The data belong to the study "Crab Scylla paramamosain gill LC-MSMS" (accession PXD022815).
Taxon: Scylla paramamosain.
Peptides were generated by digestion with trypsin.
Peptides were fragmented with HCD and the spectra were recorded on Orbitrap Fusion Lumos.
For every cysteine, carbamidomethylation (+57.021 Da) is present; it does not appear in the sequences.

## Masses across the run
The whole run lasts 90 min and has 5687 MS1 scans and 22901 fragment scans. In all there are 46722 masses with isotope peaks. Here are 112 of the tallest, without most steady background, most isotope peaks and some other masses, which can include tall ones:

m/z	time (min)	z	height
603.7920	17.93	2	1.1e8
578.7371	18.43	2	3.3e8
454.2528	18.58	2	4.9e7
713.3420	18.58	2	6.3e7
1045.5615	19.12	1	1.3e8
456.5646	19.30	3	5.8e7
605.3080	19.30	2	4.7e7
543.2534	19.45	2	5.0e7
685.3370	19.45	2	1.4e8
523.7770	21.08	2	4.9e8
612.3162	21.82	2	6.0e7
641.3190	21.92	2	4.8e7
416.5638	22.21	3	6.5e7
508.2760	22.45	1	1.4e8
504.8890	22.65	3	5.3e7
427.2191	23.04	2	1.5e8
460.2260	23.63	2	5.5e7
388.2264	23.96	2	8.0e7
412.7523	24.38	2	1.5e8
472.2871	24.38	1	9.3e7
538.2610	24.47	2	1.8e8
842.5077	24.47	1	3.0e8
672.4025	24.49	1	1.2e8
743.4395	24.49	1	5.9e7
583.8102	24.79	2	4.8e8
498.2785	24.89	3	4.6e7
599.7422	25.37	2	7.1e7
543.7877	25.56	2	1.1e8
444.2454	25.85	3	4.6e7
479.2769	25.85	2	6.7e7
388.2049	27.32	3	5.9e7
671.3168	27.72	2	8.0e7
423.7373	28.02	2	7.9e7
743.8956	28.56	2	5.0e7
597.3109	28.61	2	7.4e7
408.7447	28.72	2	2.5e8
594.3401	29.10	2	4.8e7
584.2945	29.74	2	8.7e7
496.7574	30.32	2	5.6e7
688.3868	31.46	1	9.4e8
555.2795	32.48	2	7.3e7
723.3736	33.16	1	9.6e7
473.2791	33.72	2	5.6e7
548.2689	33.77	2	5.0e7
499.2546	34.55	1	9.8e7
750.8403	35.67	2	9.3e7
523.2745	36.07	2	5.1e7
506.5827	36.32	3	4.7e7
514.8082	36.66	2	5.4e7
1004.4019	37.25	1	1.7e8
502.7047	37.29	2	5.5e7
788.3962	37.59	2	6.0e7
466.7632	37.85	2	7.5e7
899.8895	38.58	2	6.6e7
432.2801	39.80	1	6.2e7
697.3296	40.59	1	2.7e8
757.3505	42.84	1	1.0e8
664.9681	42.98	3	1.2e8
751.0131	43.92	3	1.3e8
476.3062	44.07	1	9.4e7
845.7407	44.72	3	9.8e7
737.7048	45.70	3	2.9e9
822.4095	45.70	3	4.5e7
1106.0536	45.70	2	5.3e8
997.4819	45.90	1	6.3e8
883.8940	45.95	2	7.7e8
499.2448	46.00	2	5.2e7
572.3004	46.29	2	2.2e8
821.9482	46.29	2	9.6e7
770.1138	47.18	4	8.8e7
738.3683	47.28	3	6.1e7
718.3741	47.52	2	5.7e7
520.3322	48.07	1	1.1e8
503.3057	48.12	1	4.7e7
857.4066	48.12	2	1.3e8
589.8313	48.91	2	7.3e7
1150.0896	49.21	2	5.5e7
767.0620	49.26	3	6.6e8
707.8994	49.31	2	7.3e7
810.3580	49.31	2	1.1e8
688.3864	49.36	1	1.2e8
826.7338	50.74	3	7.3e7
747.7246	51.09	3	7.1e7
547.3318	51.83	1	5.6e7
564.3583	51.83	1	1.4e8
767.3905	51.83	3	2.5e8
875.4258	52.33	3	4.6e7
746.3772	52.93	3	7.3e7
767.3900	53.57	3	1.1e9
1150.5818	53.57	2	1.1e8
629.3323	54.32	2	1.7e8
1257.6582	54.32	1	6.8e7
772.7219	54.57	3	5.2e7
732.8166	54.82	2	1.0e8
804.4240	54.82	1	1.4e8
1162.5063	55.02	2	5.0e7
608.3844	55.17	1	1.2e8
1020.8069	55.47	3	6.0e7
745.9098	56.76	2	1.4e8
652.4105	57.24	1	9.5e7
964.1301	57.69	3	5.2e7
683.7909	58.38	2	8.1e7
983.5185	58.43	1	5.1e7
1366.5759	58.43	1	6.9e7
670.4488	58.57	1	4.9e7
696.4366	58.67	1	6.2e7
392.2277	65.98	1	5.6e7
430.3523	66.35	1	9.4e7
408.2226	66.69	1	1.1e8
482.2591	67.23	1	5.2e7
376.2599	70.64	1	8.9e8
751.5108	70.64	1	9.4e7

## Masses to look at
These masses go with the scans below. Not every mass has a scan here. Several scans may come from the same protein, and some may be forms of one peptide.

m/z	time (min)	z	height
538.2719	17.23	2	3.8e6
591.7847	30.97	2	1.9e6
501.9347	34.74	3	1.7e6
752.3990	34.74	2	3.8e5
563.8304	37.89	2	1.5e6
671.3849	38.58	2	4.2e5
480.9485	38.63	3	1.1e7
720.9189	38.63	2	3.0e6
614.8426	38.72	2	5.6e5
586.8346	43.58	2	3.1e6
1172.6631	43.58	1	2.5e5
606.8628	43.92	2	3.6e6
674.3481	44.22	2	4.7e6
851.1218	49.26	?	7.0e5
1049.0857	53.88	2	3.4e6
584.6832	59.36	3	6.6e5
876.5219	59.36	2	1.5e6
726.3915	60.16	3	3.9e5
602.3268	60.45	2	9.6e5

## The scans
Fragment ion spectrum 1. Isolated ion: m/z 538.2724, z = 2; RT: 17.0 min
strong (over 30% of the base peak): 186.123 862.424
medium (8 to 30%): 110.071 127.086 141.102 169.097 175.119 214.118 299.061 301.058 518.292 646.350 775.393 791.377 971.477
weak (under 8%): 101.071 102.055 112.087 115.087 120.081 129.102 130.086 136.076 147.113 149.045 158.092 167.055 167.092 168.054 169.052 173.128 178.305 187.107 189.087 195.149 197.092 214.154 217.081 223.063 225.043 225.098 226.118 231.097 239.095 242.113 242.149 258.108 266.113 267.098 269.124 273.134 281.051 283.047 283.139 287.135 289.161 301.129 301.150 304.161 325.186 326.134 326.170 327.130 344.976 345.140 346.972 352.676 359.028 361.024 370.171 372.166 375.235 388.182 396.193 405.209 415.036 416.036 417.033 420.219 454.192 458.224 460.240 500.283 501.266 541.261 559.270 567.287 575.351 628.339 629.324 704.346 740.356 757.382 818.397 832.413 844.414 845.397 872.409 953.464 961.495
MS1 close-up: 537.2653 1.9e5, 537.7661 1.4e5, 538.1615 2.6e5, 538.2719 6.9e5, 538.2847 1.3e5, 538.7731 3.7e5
Putative IDs:
#1 NVSEQLTER: almost certain
Peak identities:
862.424: y7
186.123: a2
175.119: y1
646.350: y5
775.393: y6
169.097: internal VS-H2O
518.292: y4
214.118: b2
345.140: internal SEQ
405.209: y3
629.324: y5-NH3
844.414: y7-H2O
388.182: y3-NH3
217.081: internal SE
304.161: y2
757.382: y6-H2O
101.071: imm(Q)
158.092: y1-NH3
845.397: y7-NH3
628.339: y5-H2O
458.224: internal SEQL
197.092: b2-NH3
189.087: internal SE-CO
231.097: internal TE
501.266: y4-NH3
287.135: y2-NH3
961.495: y8
301.150: b3
112.087: imm(R-NH3)
102.055: imm(E)
327.130: internal SEQ-H2O
258.108: internal EQ
283.139: b3-H2O
187.107: internal VS
242.149: internal QL
214.154: internal QL-CO
500.283: y4-H2O

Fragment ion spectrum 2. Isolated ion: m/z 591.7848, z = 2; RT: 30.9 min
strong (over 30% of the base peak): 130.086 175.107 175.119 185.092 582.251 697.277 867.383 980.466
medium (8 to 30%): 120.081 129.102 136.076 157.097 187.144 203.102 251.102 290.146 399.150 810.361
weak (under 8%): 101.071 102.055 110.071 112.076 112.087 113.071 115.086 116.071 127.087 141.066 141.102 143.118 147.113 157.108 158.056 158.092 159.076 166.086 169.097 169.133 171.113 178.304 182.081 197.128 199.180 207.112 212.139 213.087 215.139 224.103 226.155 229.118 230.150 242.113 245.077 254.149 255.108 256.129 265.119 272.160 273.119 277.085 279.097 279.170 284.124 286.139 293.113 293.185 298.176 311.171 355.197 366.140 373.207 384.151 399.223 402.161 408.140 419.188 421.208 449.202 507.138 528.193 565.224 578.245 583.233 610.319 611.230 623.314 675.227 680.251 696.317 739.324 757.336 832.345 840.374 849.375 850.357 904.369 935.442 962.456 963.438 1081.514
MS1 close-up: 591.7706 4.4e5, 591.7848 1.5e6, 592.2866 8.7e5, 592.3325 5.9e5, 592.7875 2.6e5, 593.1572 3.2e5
Putative IDs:
#1 TTLGIDYEDR: almost certain
Peak identities:
867.383: y7
582.251: y4
980.466: y8
697.277: y5
175.119: y1
175.107: a2
185.092: b2-H2O
203.102: b2
290.146: y2
136.076: imm(Y)
810.361: y6
187.144: internal TL-CO
251.102: internal DY-CO
286.139: internal GID
273.119: y2-NH3
298.176: b3-H2O
143.118: internal LG-CO
158.092: y1-NH3
254.149: internal TLG-H2O
279.097: internal DY
680.251: y5-NH3
171.113: internal LG
565.224: y4-NH3
215.139: internal TL
850.357: y7-NH3
419.188: y3
408.140: internal DYE
293.113: internal YE
373.207: b4
355.197: b4-H2O
112.087: imm(R-NH3)
272.160: internal TLG
197.128: internal TL-H2O
1081.514: y9
399.223: internal LGID
402.161: y3-NH3
265.119: internal YE-CO
849.375: y7-H2O
102.055: imm(E)
963.438: y8-NH3
962.456: y8-H2O
449.202: internal GIDY
229.118: internal ID
245.077: internal ED
157.108: y1-H2O

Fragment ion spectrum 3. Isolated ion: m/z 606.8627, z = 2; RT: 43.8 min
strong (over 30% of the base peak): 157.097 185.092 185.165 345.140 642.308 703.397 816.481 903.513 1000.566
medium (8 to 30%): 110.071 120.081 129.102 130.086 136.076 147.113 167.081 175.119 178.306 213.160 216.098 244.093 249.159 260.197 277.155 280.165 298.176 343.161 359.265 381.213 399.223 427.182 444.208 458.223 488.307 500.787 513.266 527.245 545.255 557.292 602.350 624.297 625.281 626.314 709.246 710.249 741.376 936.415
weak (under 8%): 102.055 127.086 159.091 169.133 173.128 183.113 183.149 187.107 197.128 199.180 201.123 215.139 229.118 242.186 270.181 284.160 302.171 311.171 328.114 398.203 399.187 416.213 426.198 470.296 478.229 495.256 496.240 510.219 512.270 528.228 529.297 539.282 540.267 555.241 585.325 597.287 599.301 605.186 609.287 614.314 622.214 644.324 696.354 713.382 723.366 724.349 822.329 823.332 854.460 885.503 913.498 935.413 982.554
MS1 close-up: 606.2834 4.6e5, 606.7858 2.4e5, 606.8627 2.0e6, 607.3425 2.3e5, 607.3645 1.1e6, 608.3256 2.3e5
Putative IDs:
#1 VLPSITNEVLK: almost certain
Peak identities:
903.513: y8
185.165: a2
703.397: y6
345.140: internal TNE
816.481: y7
642.308: internal PSITNE
1000.566: y9
444.208: internal TNEV
260.197: y2
147.113: y1
129.102: y1-H2O
602.350: y5
359.265: y3
280.165: internal LPS-H2O
343.161: internal NEV
213.160: b2
458.223: internal ITNE
500.787: y9^2
298.176: internal LPS
130.086: y1-NH3
488.307: y4
399.223: internal PSIT
513.266: internal PSITN
416.213: internal SITN
885.503: y8-H2O
302.171: internal SIT
102.055: imm(E)
854.460: b8
242.186: y2-H2O
585.325: y5-NH3
470.296: y4-H2O
982.554: y9-H2O
284.160: internal SIT-H2O

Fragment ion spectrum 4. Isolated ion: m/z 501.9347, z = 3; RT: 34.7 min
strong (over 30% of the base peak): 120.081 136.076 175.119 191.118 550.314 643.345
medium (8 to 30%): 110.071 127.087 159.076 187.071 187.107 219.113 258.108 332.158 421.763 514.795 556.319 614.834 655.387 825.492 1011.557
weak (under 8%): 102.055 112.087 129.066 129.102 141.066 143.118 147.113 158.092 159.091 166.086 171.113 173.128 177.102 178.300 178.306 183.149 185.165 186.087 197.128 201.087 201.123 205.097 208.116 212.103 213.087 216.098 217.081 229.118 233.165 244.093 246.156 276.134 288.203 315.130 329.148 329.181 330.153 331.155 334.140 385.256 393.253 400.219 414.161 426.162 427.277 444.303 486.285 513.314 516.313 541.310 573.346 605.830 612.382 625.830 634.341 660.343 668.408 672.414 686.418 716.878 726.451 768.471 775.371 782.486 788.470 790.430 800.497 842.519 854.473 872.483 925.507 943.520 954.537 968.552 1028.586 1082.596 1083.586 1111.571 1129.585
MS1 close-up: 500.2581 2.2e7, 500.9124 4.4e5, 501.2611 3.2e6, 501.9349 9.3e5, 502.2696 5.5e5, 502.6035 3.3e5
Putative IDs:
#1 AFGEAGEGLVELRR: almost certain
Peak identities:
120.081: imm(F)
643.345: y12^2
191.118: a2
550.314: y10^2
175.119: y1
187.071: internal GE
421.763: y7^2
825.492: y7-NH3
655.387: y5-NH3
514.795: y9^2
556.319: y4-NH3
1011.557: y9-NH3
219.113: b2
159.076: internal GE-CO
614.834: y11^2
258.108: internal GEA
244.093: internal GEG
102.055: imm(E)
444.303: y3
427.277: y3-NH3
315.130: internal GEAG
171.113: internal GL
1082.596: y10-NH3
842.519: y7
672.414: y5
143.118: internal GL-CO
205.097: internal FG
716.878: y13^2
634.341: y12-H2O^2
112.087: imm(R-NH3)
768.471: y6-NH3
276.134: b3
129.066: internal AG
954.537: y8-NH3
486.285: y8^2
605.830: y11-H2O^2
1028.586: y9
201.123: internal VE-CO
573.346: y4
158.092: y1-NH3
229.118: internal VE
177.102: internal FG-CO
201.087: internal EA
541.310: y10-H2O^2
393.253: y6^2
334.140: internal FGE

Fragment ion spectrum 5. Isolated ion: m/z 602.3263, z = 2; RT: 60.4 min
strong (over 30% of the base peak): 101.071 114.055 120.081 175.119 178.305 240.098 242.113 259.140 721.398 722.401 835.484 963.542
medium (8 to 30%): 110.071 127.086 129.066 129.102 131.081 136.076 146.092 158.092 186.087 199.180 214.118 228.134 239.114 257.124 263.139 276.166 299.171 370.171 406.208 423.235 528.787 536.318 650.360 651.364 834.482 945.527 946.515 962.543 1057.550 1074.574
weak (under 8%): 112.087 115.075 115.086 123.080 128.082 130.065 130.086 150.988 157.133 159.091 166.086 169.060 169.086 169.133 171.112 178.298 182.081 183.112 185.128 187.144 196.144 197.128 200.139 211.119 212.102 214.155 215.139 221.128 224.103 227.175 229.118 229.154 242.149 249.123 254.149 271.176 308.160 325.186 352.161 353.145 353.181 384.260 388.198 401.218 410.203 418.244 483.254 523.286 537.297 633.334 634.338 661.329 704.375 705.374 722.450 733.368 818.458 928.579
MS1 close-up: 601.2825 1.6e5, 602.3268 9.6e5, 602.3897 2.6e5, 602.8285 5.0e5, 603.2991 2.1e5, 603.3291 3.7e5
Putative IDs:
#1 (ac)-AQQLANLFTR: almost certain
Peak identities:
721.398: y6
242.113: b2
101.071: imm(Q)
114.055: b1
175.119: y1
120.081: imm(F)
259.140: y2-NH3
834.482: y7
299.171: internal LAN
650.360: y5
423.235: y3
276.166: y2
536.318: y4
370.171: b3
406.208: y3-NH3
158.092: y1-NH3
214.118: a2
962.543: y8
483.254: b4
633.334: y5-NH3
112.087: imm(R-NH3)
704.375: y6-NH3
352.161: b3-H2O
353.145: b3-NH3
224.103: b2-H2O

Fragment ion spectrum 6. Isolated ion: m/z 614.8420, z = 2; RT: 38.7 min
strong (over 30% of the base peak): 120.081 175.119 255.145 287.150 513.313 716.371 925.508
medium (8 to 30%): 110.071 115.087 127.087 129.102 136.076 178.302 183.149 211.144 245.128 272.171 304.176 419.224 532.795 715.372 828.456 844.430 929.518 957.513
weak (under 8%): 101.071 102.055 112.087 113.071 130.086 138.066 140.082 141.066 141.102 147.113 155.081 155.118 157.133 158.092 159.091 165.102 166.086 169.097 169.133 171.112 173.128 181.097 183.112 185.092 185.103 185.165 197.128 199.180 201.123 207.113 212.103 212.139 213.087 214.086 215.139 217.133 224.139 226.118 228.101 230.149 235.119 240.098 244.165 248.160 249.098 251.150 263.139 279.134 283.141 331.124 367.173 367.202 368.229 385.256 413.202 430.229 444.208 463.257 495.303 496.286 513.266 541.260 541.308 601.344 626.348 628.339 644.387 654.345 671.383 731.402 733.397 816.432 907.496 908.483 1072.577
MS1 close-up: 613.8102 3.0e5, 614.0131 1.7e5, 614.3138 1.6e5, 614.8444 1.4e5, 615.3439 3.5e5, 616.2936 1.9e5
Putative IDs:
#1 FRPISDQLPR: almost certain
Peak identities:
925.508: y8
287.150: b2-NH3
716.371: b6
513.313: y4
120.081: imm(F)
255.145: y2-NH3
175.119: y1
304.176: b2
844.430: b7
929.518: a8
715.372: y6
272.171: y2
183.149: internal PI-CO
828.456: y7
957.513: b8
211.144: internal PI
532.795: y9-NH3^2
158.092: y1-NH3
413.202: internal PISD
495.303: y4-H2O
541.260: internal PISDQ
112.087: imm(R-NH3)
101.071: imm(Q)
201.123: internal IS
173.128: internal IS-CO
496.286: y4-NH3
907.496: y8-H2O
654.345: internal PISDQL
183.112: internal IS-H2O
463.257: y8^2
628.339: y5
816.432: a7
331.124: internal SDQ
541.308: y9^2
385.256: y3
601.344: b5
908.483: y8-NH3
368.229: y3-NH3
444.208: internal ISDQ

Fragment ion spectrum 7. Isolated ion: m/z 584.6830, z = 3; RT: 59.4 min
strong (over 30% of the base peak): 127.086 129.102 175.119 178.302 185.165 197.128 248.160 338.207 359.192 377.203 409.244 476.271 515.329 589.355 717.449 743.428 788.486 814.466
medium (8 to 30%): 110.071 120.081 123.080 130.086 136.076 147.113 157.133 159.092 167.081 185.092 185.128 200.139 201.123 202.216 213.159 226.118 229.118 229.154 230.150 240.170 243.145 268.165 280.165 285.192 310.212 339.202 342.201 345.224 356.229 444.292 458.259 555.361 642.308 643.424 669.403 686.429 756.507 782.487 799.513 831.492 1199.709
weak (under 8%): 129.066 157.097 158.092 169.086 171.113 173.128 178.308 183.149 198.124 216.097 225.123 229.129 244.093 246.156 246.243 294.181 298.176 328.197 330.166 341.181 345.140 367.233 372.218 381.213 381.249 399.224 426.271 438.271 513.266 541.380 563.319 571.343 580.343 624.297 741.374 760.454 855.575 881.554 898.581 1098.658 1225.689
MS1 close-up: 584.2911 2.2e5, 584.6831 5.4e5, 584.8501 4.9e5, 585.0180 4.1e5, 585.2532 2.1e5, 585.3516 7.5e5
Against scan 3, this peptide measures about 539.32 Da heavier. Recurring here: scan 3's b2. Moved by the same mass: that scan's y1 to 686.429 (y6 here), y2 to 799.513 (y7 here), y3 to 898.581 (y8 here).
Putative IDs:
#1 VLPSITNEVLK(carb)AVVAR: highly likely
Peak identities:
515.329: y5
185.165: a2
175.119: y1
444.292: y4
782.487: y7-NH3
213.159: b2
669.403: y6-NH3
799.513: y7
686.429: y6
345.224: y3
310.212: b3
1225.689: y11-NH3
246.156: y2
571.343: y10^2
229.129: y2-NH3
898.581: y8
158.092: y1-NH3
881.554: y8-NH3
328.197: y3-NH3

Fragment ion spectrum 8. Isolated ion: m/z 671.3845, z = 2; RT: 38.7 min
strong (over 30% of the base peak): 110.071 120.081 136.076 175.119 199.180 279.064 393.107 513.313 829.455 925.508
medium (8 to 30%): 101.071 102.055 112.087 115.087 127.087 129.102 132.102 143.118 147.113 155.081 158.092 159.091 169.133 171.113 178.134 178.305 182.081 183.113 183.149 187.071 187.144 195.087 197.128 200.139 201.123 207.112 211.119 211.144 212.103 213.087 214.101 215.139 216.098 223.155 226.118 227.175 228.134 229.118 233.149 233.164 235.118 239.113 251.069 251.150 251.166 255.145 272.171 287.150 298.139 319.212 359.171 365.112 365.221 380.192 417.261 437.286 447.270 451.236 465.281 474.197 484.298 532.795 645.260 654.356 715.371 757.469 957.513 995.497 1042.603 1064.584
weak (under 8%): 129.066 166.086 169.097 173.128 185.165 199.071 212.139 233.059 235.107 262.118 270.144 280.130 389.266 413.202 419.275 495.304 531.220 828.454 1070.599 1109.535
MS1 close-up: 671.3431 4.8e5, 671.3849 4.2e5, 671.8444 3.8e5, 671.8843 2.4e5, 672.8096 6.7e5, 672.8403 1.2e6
Compared with scan 6, this peptide measures about 113.09 Da heavier. Shared peaks include that scan's y1, y2, y4, y6, y7 and y8. Shifted by that mass: that scan's b2 to 417.261 (b3 here), b6 to 829.455 (b7 here), b7 to 957.513 (b8 here), b8 to 1070.599 (b9 here).
Putative IDs:
#1 LFRPISDQLPR: almost certain
Peak identities:
925.508: y8
120.081: imm(F)
175.119: y1
829.455: b7
513.313: y4
255.145: y2-NH3
1042.603: a9
957.513: b8
233.164: a2
417.261: b3
112.087: imm(R-NH3)
272.171: y2
158.092: y1-NH3
715.371: y6
101.071: imm(Q)
1064.584: y9-NH3
532.795: y9-NH3^2
413.202: internal PISD
495.304: y4-H2O
828.454: y7
389.266: a3
1070.599: b9

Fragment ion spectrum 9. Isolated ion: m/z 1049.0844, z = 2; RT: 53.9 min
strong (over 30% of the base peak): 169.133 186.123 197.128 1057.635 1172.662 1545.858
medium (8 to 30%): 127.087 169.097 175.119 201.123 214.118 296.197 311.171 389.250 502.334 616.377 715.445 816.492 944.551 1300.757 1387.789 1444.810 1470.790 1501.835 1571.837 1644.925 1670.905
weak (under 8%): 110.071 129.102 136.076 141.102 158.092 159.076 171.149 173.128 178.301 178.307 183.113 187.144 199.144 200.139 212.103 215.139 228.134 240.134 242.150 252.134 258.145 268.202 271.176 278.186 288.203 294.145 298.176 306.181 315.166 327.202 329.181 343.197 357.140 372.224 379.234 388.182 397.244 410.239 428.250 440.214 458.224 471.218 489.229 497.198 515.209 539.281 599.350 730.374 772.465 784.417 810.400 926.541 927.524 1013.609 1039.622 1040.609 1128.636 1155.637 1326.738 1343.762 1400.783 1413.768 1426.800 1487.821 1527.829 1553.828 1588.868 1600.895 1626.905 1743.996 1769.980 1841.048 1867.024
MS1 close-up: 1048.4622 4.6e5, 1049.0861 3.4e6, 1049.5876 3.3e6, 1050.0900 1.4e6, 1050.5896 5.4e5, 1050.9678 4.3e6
Putative IDs:
#1 NVPVVTGSK(carb)DLQTVNITLR: about even
#2 (carb)-NVPVVTGSKDLQTVNITLR: less likely
Peak identities under the best match:
197.128: internal VP
169.133: internal VP-CO
1057.635: y9
186.123: a2
1172.662: y10
296.197: internal VPV
816.492: y7
175.119: y1
944.551: y8
1571.837: y14-NH3
214.118: b2
616.377: y5
1470.790: y13-NH3
311.171: b3
389.250: y3
715.445: y6
201.123: internal VT
1670.905: y15-NH3
502.334: y4
599.350: y5-NH3
397.244: internal PVVT
927.524: y8-NH3
288.203: y2
1413.768: y12-NH3
410.239: b4
1326.738: y11-NH3
315.166: internal TVN
1155.637: y10-NH3
372.224: y3-NH3
294.145: b3-NH3
228.134: internal NI
1039.622: y9-H2O
926.541: y8-H2O
187.144: internal IT-CO
271.176: y2-NH3
1867.024: y17-NH3
1040.609: y9-NH3
173.128: internal VT-CO
183.113: internal VT-H2O
215.139: internal IT
428.250: internal TVNI
158.092: y1-NH3
329.181: internal QTV
200.139: internal NI-CO
327.202: internal VNI
1487.821: y13
159.076: internal TG
1588.868: y14
258.145: internal VTG
1769.980: y16-NH3
343.197: internal LQT
199.144: internal VV
171.149: internal VV-CO
242.150: internal LQ
1343.762: y11
240.134: internal VTG-H2O
458.224: internal DLQT

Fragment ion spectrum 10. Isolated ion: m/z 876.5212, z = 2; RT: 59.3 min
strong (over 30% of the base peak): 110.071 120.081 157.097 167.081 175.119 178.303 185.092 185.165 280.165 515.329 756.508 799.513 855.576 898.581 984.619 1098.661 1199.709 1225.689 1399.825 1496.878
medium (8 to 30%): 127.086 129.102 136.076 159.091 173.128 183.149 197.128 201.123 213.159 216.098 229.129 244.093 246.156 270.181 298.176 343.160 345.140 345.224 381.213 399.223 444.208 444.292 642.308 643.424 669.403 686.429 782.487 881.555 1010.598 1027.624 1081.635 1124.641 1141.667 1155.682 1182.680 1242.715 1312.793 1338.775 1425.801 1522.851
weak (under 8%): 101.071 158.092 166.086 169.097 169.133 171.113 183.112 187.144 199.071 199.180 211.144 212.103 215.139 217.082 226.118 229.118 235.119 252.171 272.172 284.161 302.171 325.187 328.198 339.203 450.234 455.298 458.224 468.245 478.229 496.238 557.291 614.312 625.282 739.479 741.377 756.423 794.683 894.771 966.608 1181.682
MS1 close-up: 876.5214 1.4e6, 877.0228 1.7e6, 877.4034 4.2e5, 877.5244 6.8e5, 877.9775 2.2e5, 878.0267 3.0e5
Same neutral mass and time as scan 7, whose b2, y2, y3, y4, y5, y6, y7 and y8 are here too. So this is probably the same peptide, though this scan can't settle it alone.
Putative IDs: none found

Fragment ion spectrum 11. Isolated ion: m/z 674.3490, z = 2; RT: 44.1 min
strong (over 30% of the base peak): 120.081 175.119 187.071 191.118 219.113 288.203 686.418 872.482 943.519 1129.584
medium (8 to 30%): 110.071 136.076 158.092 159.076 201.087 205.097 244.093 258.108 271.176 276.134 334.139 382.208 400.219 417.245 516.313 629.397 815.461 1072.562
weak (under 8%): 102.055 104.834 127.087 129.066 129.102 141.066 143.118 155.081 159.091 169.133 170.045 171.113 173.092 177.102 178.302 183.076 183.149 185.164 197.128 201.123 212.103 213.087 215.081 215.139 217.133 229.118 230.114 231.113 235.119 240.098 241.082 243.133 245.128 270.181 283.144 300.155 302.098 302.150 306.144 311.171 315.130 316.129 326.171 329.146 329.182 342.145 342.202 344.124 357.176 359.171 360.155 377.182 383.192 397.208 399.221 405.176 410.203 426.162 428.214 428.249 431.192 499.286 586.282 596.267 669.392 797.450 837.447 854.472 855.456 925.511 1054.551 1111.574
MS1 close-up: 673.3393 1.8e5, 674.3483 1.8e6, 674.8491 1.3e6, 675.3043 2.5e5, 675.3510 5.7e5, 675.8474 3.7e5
Against scan 4, the neutral mass is about 156.10 Da lighter. Shared peaks include that scan's b2, b3 and y1. Shifted by that mass: scan 4's y3 to 288.203 (y2 here), y4 to 417.245 (y3 here), y5 to 516.313 (y4 here), y7 to 686.418 (y6 here), y9 to 872.482 (y8 here).
Putative IDs:
#1 AFGEAGEGLVELR: almost certain
Peak identities:
120.081: imm(F)
872.482: y8
943.519: y9
191.118: a2
1129.584: y11
686.418: y6
288.203: y2
175.119: y1
219.113: b2
187.071: internal GE
276.134: b3
258.108: internal GEA
815.461: y7
516.313: y4
1072.562: y10
417.245: y3
205.097: internal FG
244.093: internal GEG
400.219: y3-NH3
201.087: internal EA
334.139: internal FGE
629.397: y5
271.176: y2-NH3
159.076: internal GE-CO
158.092: y1-NH3
229.118: internal VE
102.055: imm(E)
1111.574: y11-H2O
357.176: internal GEGL
171.113: internal GL
499.286: y4-NH3
315.130: internal GEAG
405.176: b4
377.182: a4
797.450: y7-H2O
143.118: internal GL-CO
300.155: internal EGL
177.102: internal FG-CO
270.181: internal GLV
855.456: y8-NH3
316.129: internal FGE-H2O
1054.551: y10-H2O
854.472: y8-H2O
399.221: internal EGLV
669.392: y6-NH3
240.098: internal GEA-H2O
129.066: internal AG
215.139: internal EL-CO
183.076: internal EA-H2O
201.123: internal VE-CO
925.511: y9-H2O
342.202: internal LVE
243.133: internal EL
173.092: internal EA-CO

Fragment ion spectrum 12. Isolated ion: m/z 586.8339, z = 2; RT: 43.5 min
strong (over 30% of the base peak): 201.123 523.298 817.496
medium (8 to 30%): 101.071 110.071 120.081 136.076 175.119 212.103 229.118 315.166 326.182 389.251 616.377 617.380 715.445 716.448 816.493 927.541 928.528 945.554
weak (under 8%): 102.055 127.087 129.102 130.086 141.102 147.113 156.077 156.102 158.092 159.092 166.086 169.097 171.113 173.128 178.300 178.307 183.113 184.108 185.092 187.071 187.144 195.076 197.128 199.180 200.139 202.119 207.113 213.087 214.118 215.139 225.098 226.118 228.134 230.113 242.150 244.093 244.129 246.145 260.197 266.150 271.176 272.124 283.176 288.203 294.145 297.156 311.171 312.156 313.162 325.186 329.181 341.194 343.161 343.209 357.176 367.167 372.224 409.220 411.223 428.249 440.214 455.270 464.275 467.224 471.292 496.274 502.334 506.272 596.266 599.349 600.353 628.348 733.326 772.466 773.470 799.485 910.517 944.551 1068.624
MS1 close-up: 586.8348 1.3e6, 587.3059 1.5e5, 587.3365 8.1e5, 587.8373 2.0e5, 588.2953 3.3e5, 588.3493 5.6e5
Putative IDs:
#1 DLQTVNITLR: almost certain
Peak identities:
201.123: a2
175.119: y1
616.377: y5
816.493: y7
101.071: imm(Q)
315.166: internal TVN
715.445: y6
229.118: b2
389.251: y3
502.334: y4
288.203: y2
944.551: y8
158.092: y1-NH3
372.224: y3-NH3
428.249: internal TVNI
599.349: y5-NH3
329.181: a3
271.176: y2-NH3
440.214: b4-H2O
297.156: internal TVN-H2O
357.176: b3

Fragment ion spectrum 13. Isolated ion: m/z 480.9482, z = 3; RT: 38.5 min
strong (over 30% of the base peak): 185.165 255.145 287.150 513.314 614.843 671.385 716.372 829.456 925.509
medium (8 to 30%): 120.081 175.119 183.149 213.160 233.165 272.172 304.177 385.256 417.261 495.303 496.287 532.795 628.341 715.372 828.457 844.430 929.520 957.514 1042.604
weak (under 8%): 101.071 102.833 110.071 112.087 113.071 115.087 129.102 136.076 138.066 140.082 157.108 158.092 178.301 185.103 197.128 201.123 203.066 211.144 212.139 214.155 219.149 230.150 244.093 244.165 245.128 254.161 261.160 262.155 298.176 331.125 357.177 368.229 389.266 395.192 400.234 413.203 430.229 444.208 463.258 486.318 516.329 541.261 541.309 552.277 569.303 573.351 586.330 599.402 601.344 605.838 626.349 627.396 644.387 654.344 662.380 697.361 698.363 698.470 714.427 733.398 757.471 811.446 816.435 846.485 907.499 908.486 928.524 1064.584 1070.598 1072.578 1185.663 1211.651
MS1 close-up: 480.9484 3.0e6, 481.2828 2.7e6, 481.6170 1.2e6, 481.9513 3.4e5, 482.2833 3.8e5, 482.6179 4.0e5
Compared with scan 8, the neutral mass is about 99.07 Da heavier. Shared peaks include that scan's y1, y2, y4, y6, y7 and y8. Moved by the same mass: that scan's b3 to 516.329 (b4 here), b7 to 928.524 (b8 here).
Putative IDs:
#1 VLFRPISDQLPR: almost certain
Peak identities:
925.509: y8
614.843: y10^2
513.314: y4
185.165: a2
671.385: y11^2
255.145: y2-NH3
272.172: y2
715.372: y6
304.177: internal FR
120.081: imm(F)
175.119: y1
496.287: y4-NH3
183.149: internal PI-CO
417.261: internal LFR
385.256: y3
828.457: y7
213.160: b2
628.341: y5
532.795: y9-NH3^2
495.303: y4-H2O
233.165: internal LF-CO
928.524: b8
112.087: imm(R-NH3)
907.499: y8-H2O
413.203: internal PISD
541.309: y9^2
463.258: y8^2
541.261: internal PISDQ
1064.584: y9-NH3
158.092: y1-NH3
211.144: internal PI
654.344: internal PISDQL
908.486: y8-NH3
516.329: b4
331.125: internal SDQ
157.108: y1-H2O
261.160: internal LF
605.838: y10-H2O^2
298.176: internal PIS
368.229: y3-NH3
101.071: imm(Q)
244.093: internal DQ
697.361: y6-H2O
662.380: y11-H2O^2
254.161: y2-H2O
444.208: internal ISDQ
201.123: internal IS
1211.651: y10-NH3
203.066: internal SD
357.177: internal DQL

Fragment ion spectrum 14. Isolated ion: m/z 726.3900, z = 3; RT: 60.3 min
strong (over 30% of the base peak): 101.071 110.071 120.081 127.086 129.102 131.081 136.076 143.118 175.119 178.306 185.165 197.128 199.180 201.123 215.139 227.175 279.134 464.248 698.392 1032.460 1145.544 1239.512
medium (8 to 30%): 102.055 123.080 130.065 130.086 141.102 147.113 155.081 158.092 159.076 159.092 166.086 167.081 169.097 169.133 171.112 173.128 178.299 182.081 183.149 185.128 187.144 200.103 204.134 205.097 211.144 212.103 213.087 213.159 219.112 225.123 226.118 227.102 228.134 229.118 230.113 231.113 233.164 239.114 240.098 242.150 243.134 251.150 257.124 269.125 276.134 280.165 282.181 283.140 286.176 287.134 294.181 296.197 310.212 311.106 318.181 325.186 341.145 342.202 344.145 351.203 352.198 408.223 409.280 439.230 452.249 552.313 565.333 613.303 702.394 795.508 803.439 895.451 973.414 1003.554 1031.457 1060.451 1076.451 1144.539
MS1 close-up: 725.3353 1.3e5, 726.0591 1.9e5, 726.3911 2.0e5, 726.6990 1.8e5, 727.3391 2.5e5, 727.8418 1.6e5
Putative IDs:
#1 SAQFGIILDDISITHLTFGK picked at isotope +1: highly likely
Peak identities:
120.081: imm(F)
110.071: imm(H)
101.071: imm(Q)
129.102: y1-H2O
131.081: a2
159.076: b2
147.113: y1
452.249: y4
204.134: y2
287.134: b3
702.394: y6
351.203: y3
1003.554: y9
565.333: y5
803.439: y7
130.086: y1-NH3
269.125: b3-H2O

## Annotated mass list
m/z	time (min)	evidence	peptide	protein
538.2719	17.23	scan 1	NVSEQLTER	Prohibitin (A0AAW0UET0)
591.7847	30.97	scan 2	TTLGIDYEDR	Prohibitin (A0AAW0UET0)
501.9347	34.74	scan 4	AFGEAGEGLVELRR	Prohibitin (A0AAW0UET0)
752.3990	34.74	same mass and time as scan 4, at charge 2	AFGEAGEGLVELRR	Prohibitin (A0AAW0UET0)
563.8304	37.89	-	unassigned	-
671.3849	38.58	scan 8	LFRPISDQLPR	Prohibitin (A0AAW0UET0)
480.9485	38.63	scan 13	VLFRPISDQLPR	Prohibitin (A0AAW0UET0)
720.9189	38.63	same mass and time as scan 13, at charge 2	VLFRPISDQLPR	Prohibitin (A0AAW0UET0)
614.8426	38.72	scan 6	FRPISDQLPR	Prohibitin (A0AAW0UET0)
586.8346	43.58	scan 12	DLQTVNITLR	Prohibitin (A0AAW0UET0)
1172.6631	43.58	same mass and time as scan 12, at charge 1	DLQTVNITLR	Prohibitin (A0AAW0UET0)
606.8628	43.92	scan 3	VLPSITNEVLK	Prohibitin (A0AAW0UET0)
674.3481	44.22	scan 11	AFGEAGEGLVELR	Prohibitin (A0AAW0UET0)
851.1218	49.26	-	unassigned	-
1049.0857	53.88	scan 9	NVPVVTGSK(carb)DLQTVNITLR (only a guess)	Prohibitin (A0AAW0UET0), if the peptide is right
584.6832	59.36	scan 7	VLPSITNEVLK(carb)AVVAR	Prohibitin (A0AAW0UET0)
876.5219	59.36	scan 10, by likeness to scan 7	VLPSITNEVLK(carb)AVVAR	Prohibitin (A0AAW0UET0)
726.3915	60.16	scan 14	SAQFGIILDDISITHLTFGK picked at isotope +1	Prohibitin (A0AAW0UET0)
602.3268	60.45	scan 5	(ac)-AQQLANLFTR	Prohibitin (A0AAW0UET0)

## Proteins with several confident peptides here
- Scans 1, 2, 3, 4, 5, 6, 7, 8, 11, 12, 13 and 14: 12 peptides of Prohibitin (O3P69_003783, A0AAW0UET0). These scans cover residues 2-11, 87-108, 111-136, 152-180 and 230-243 of its 275 residues. Scan 9 may belong here too.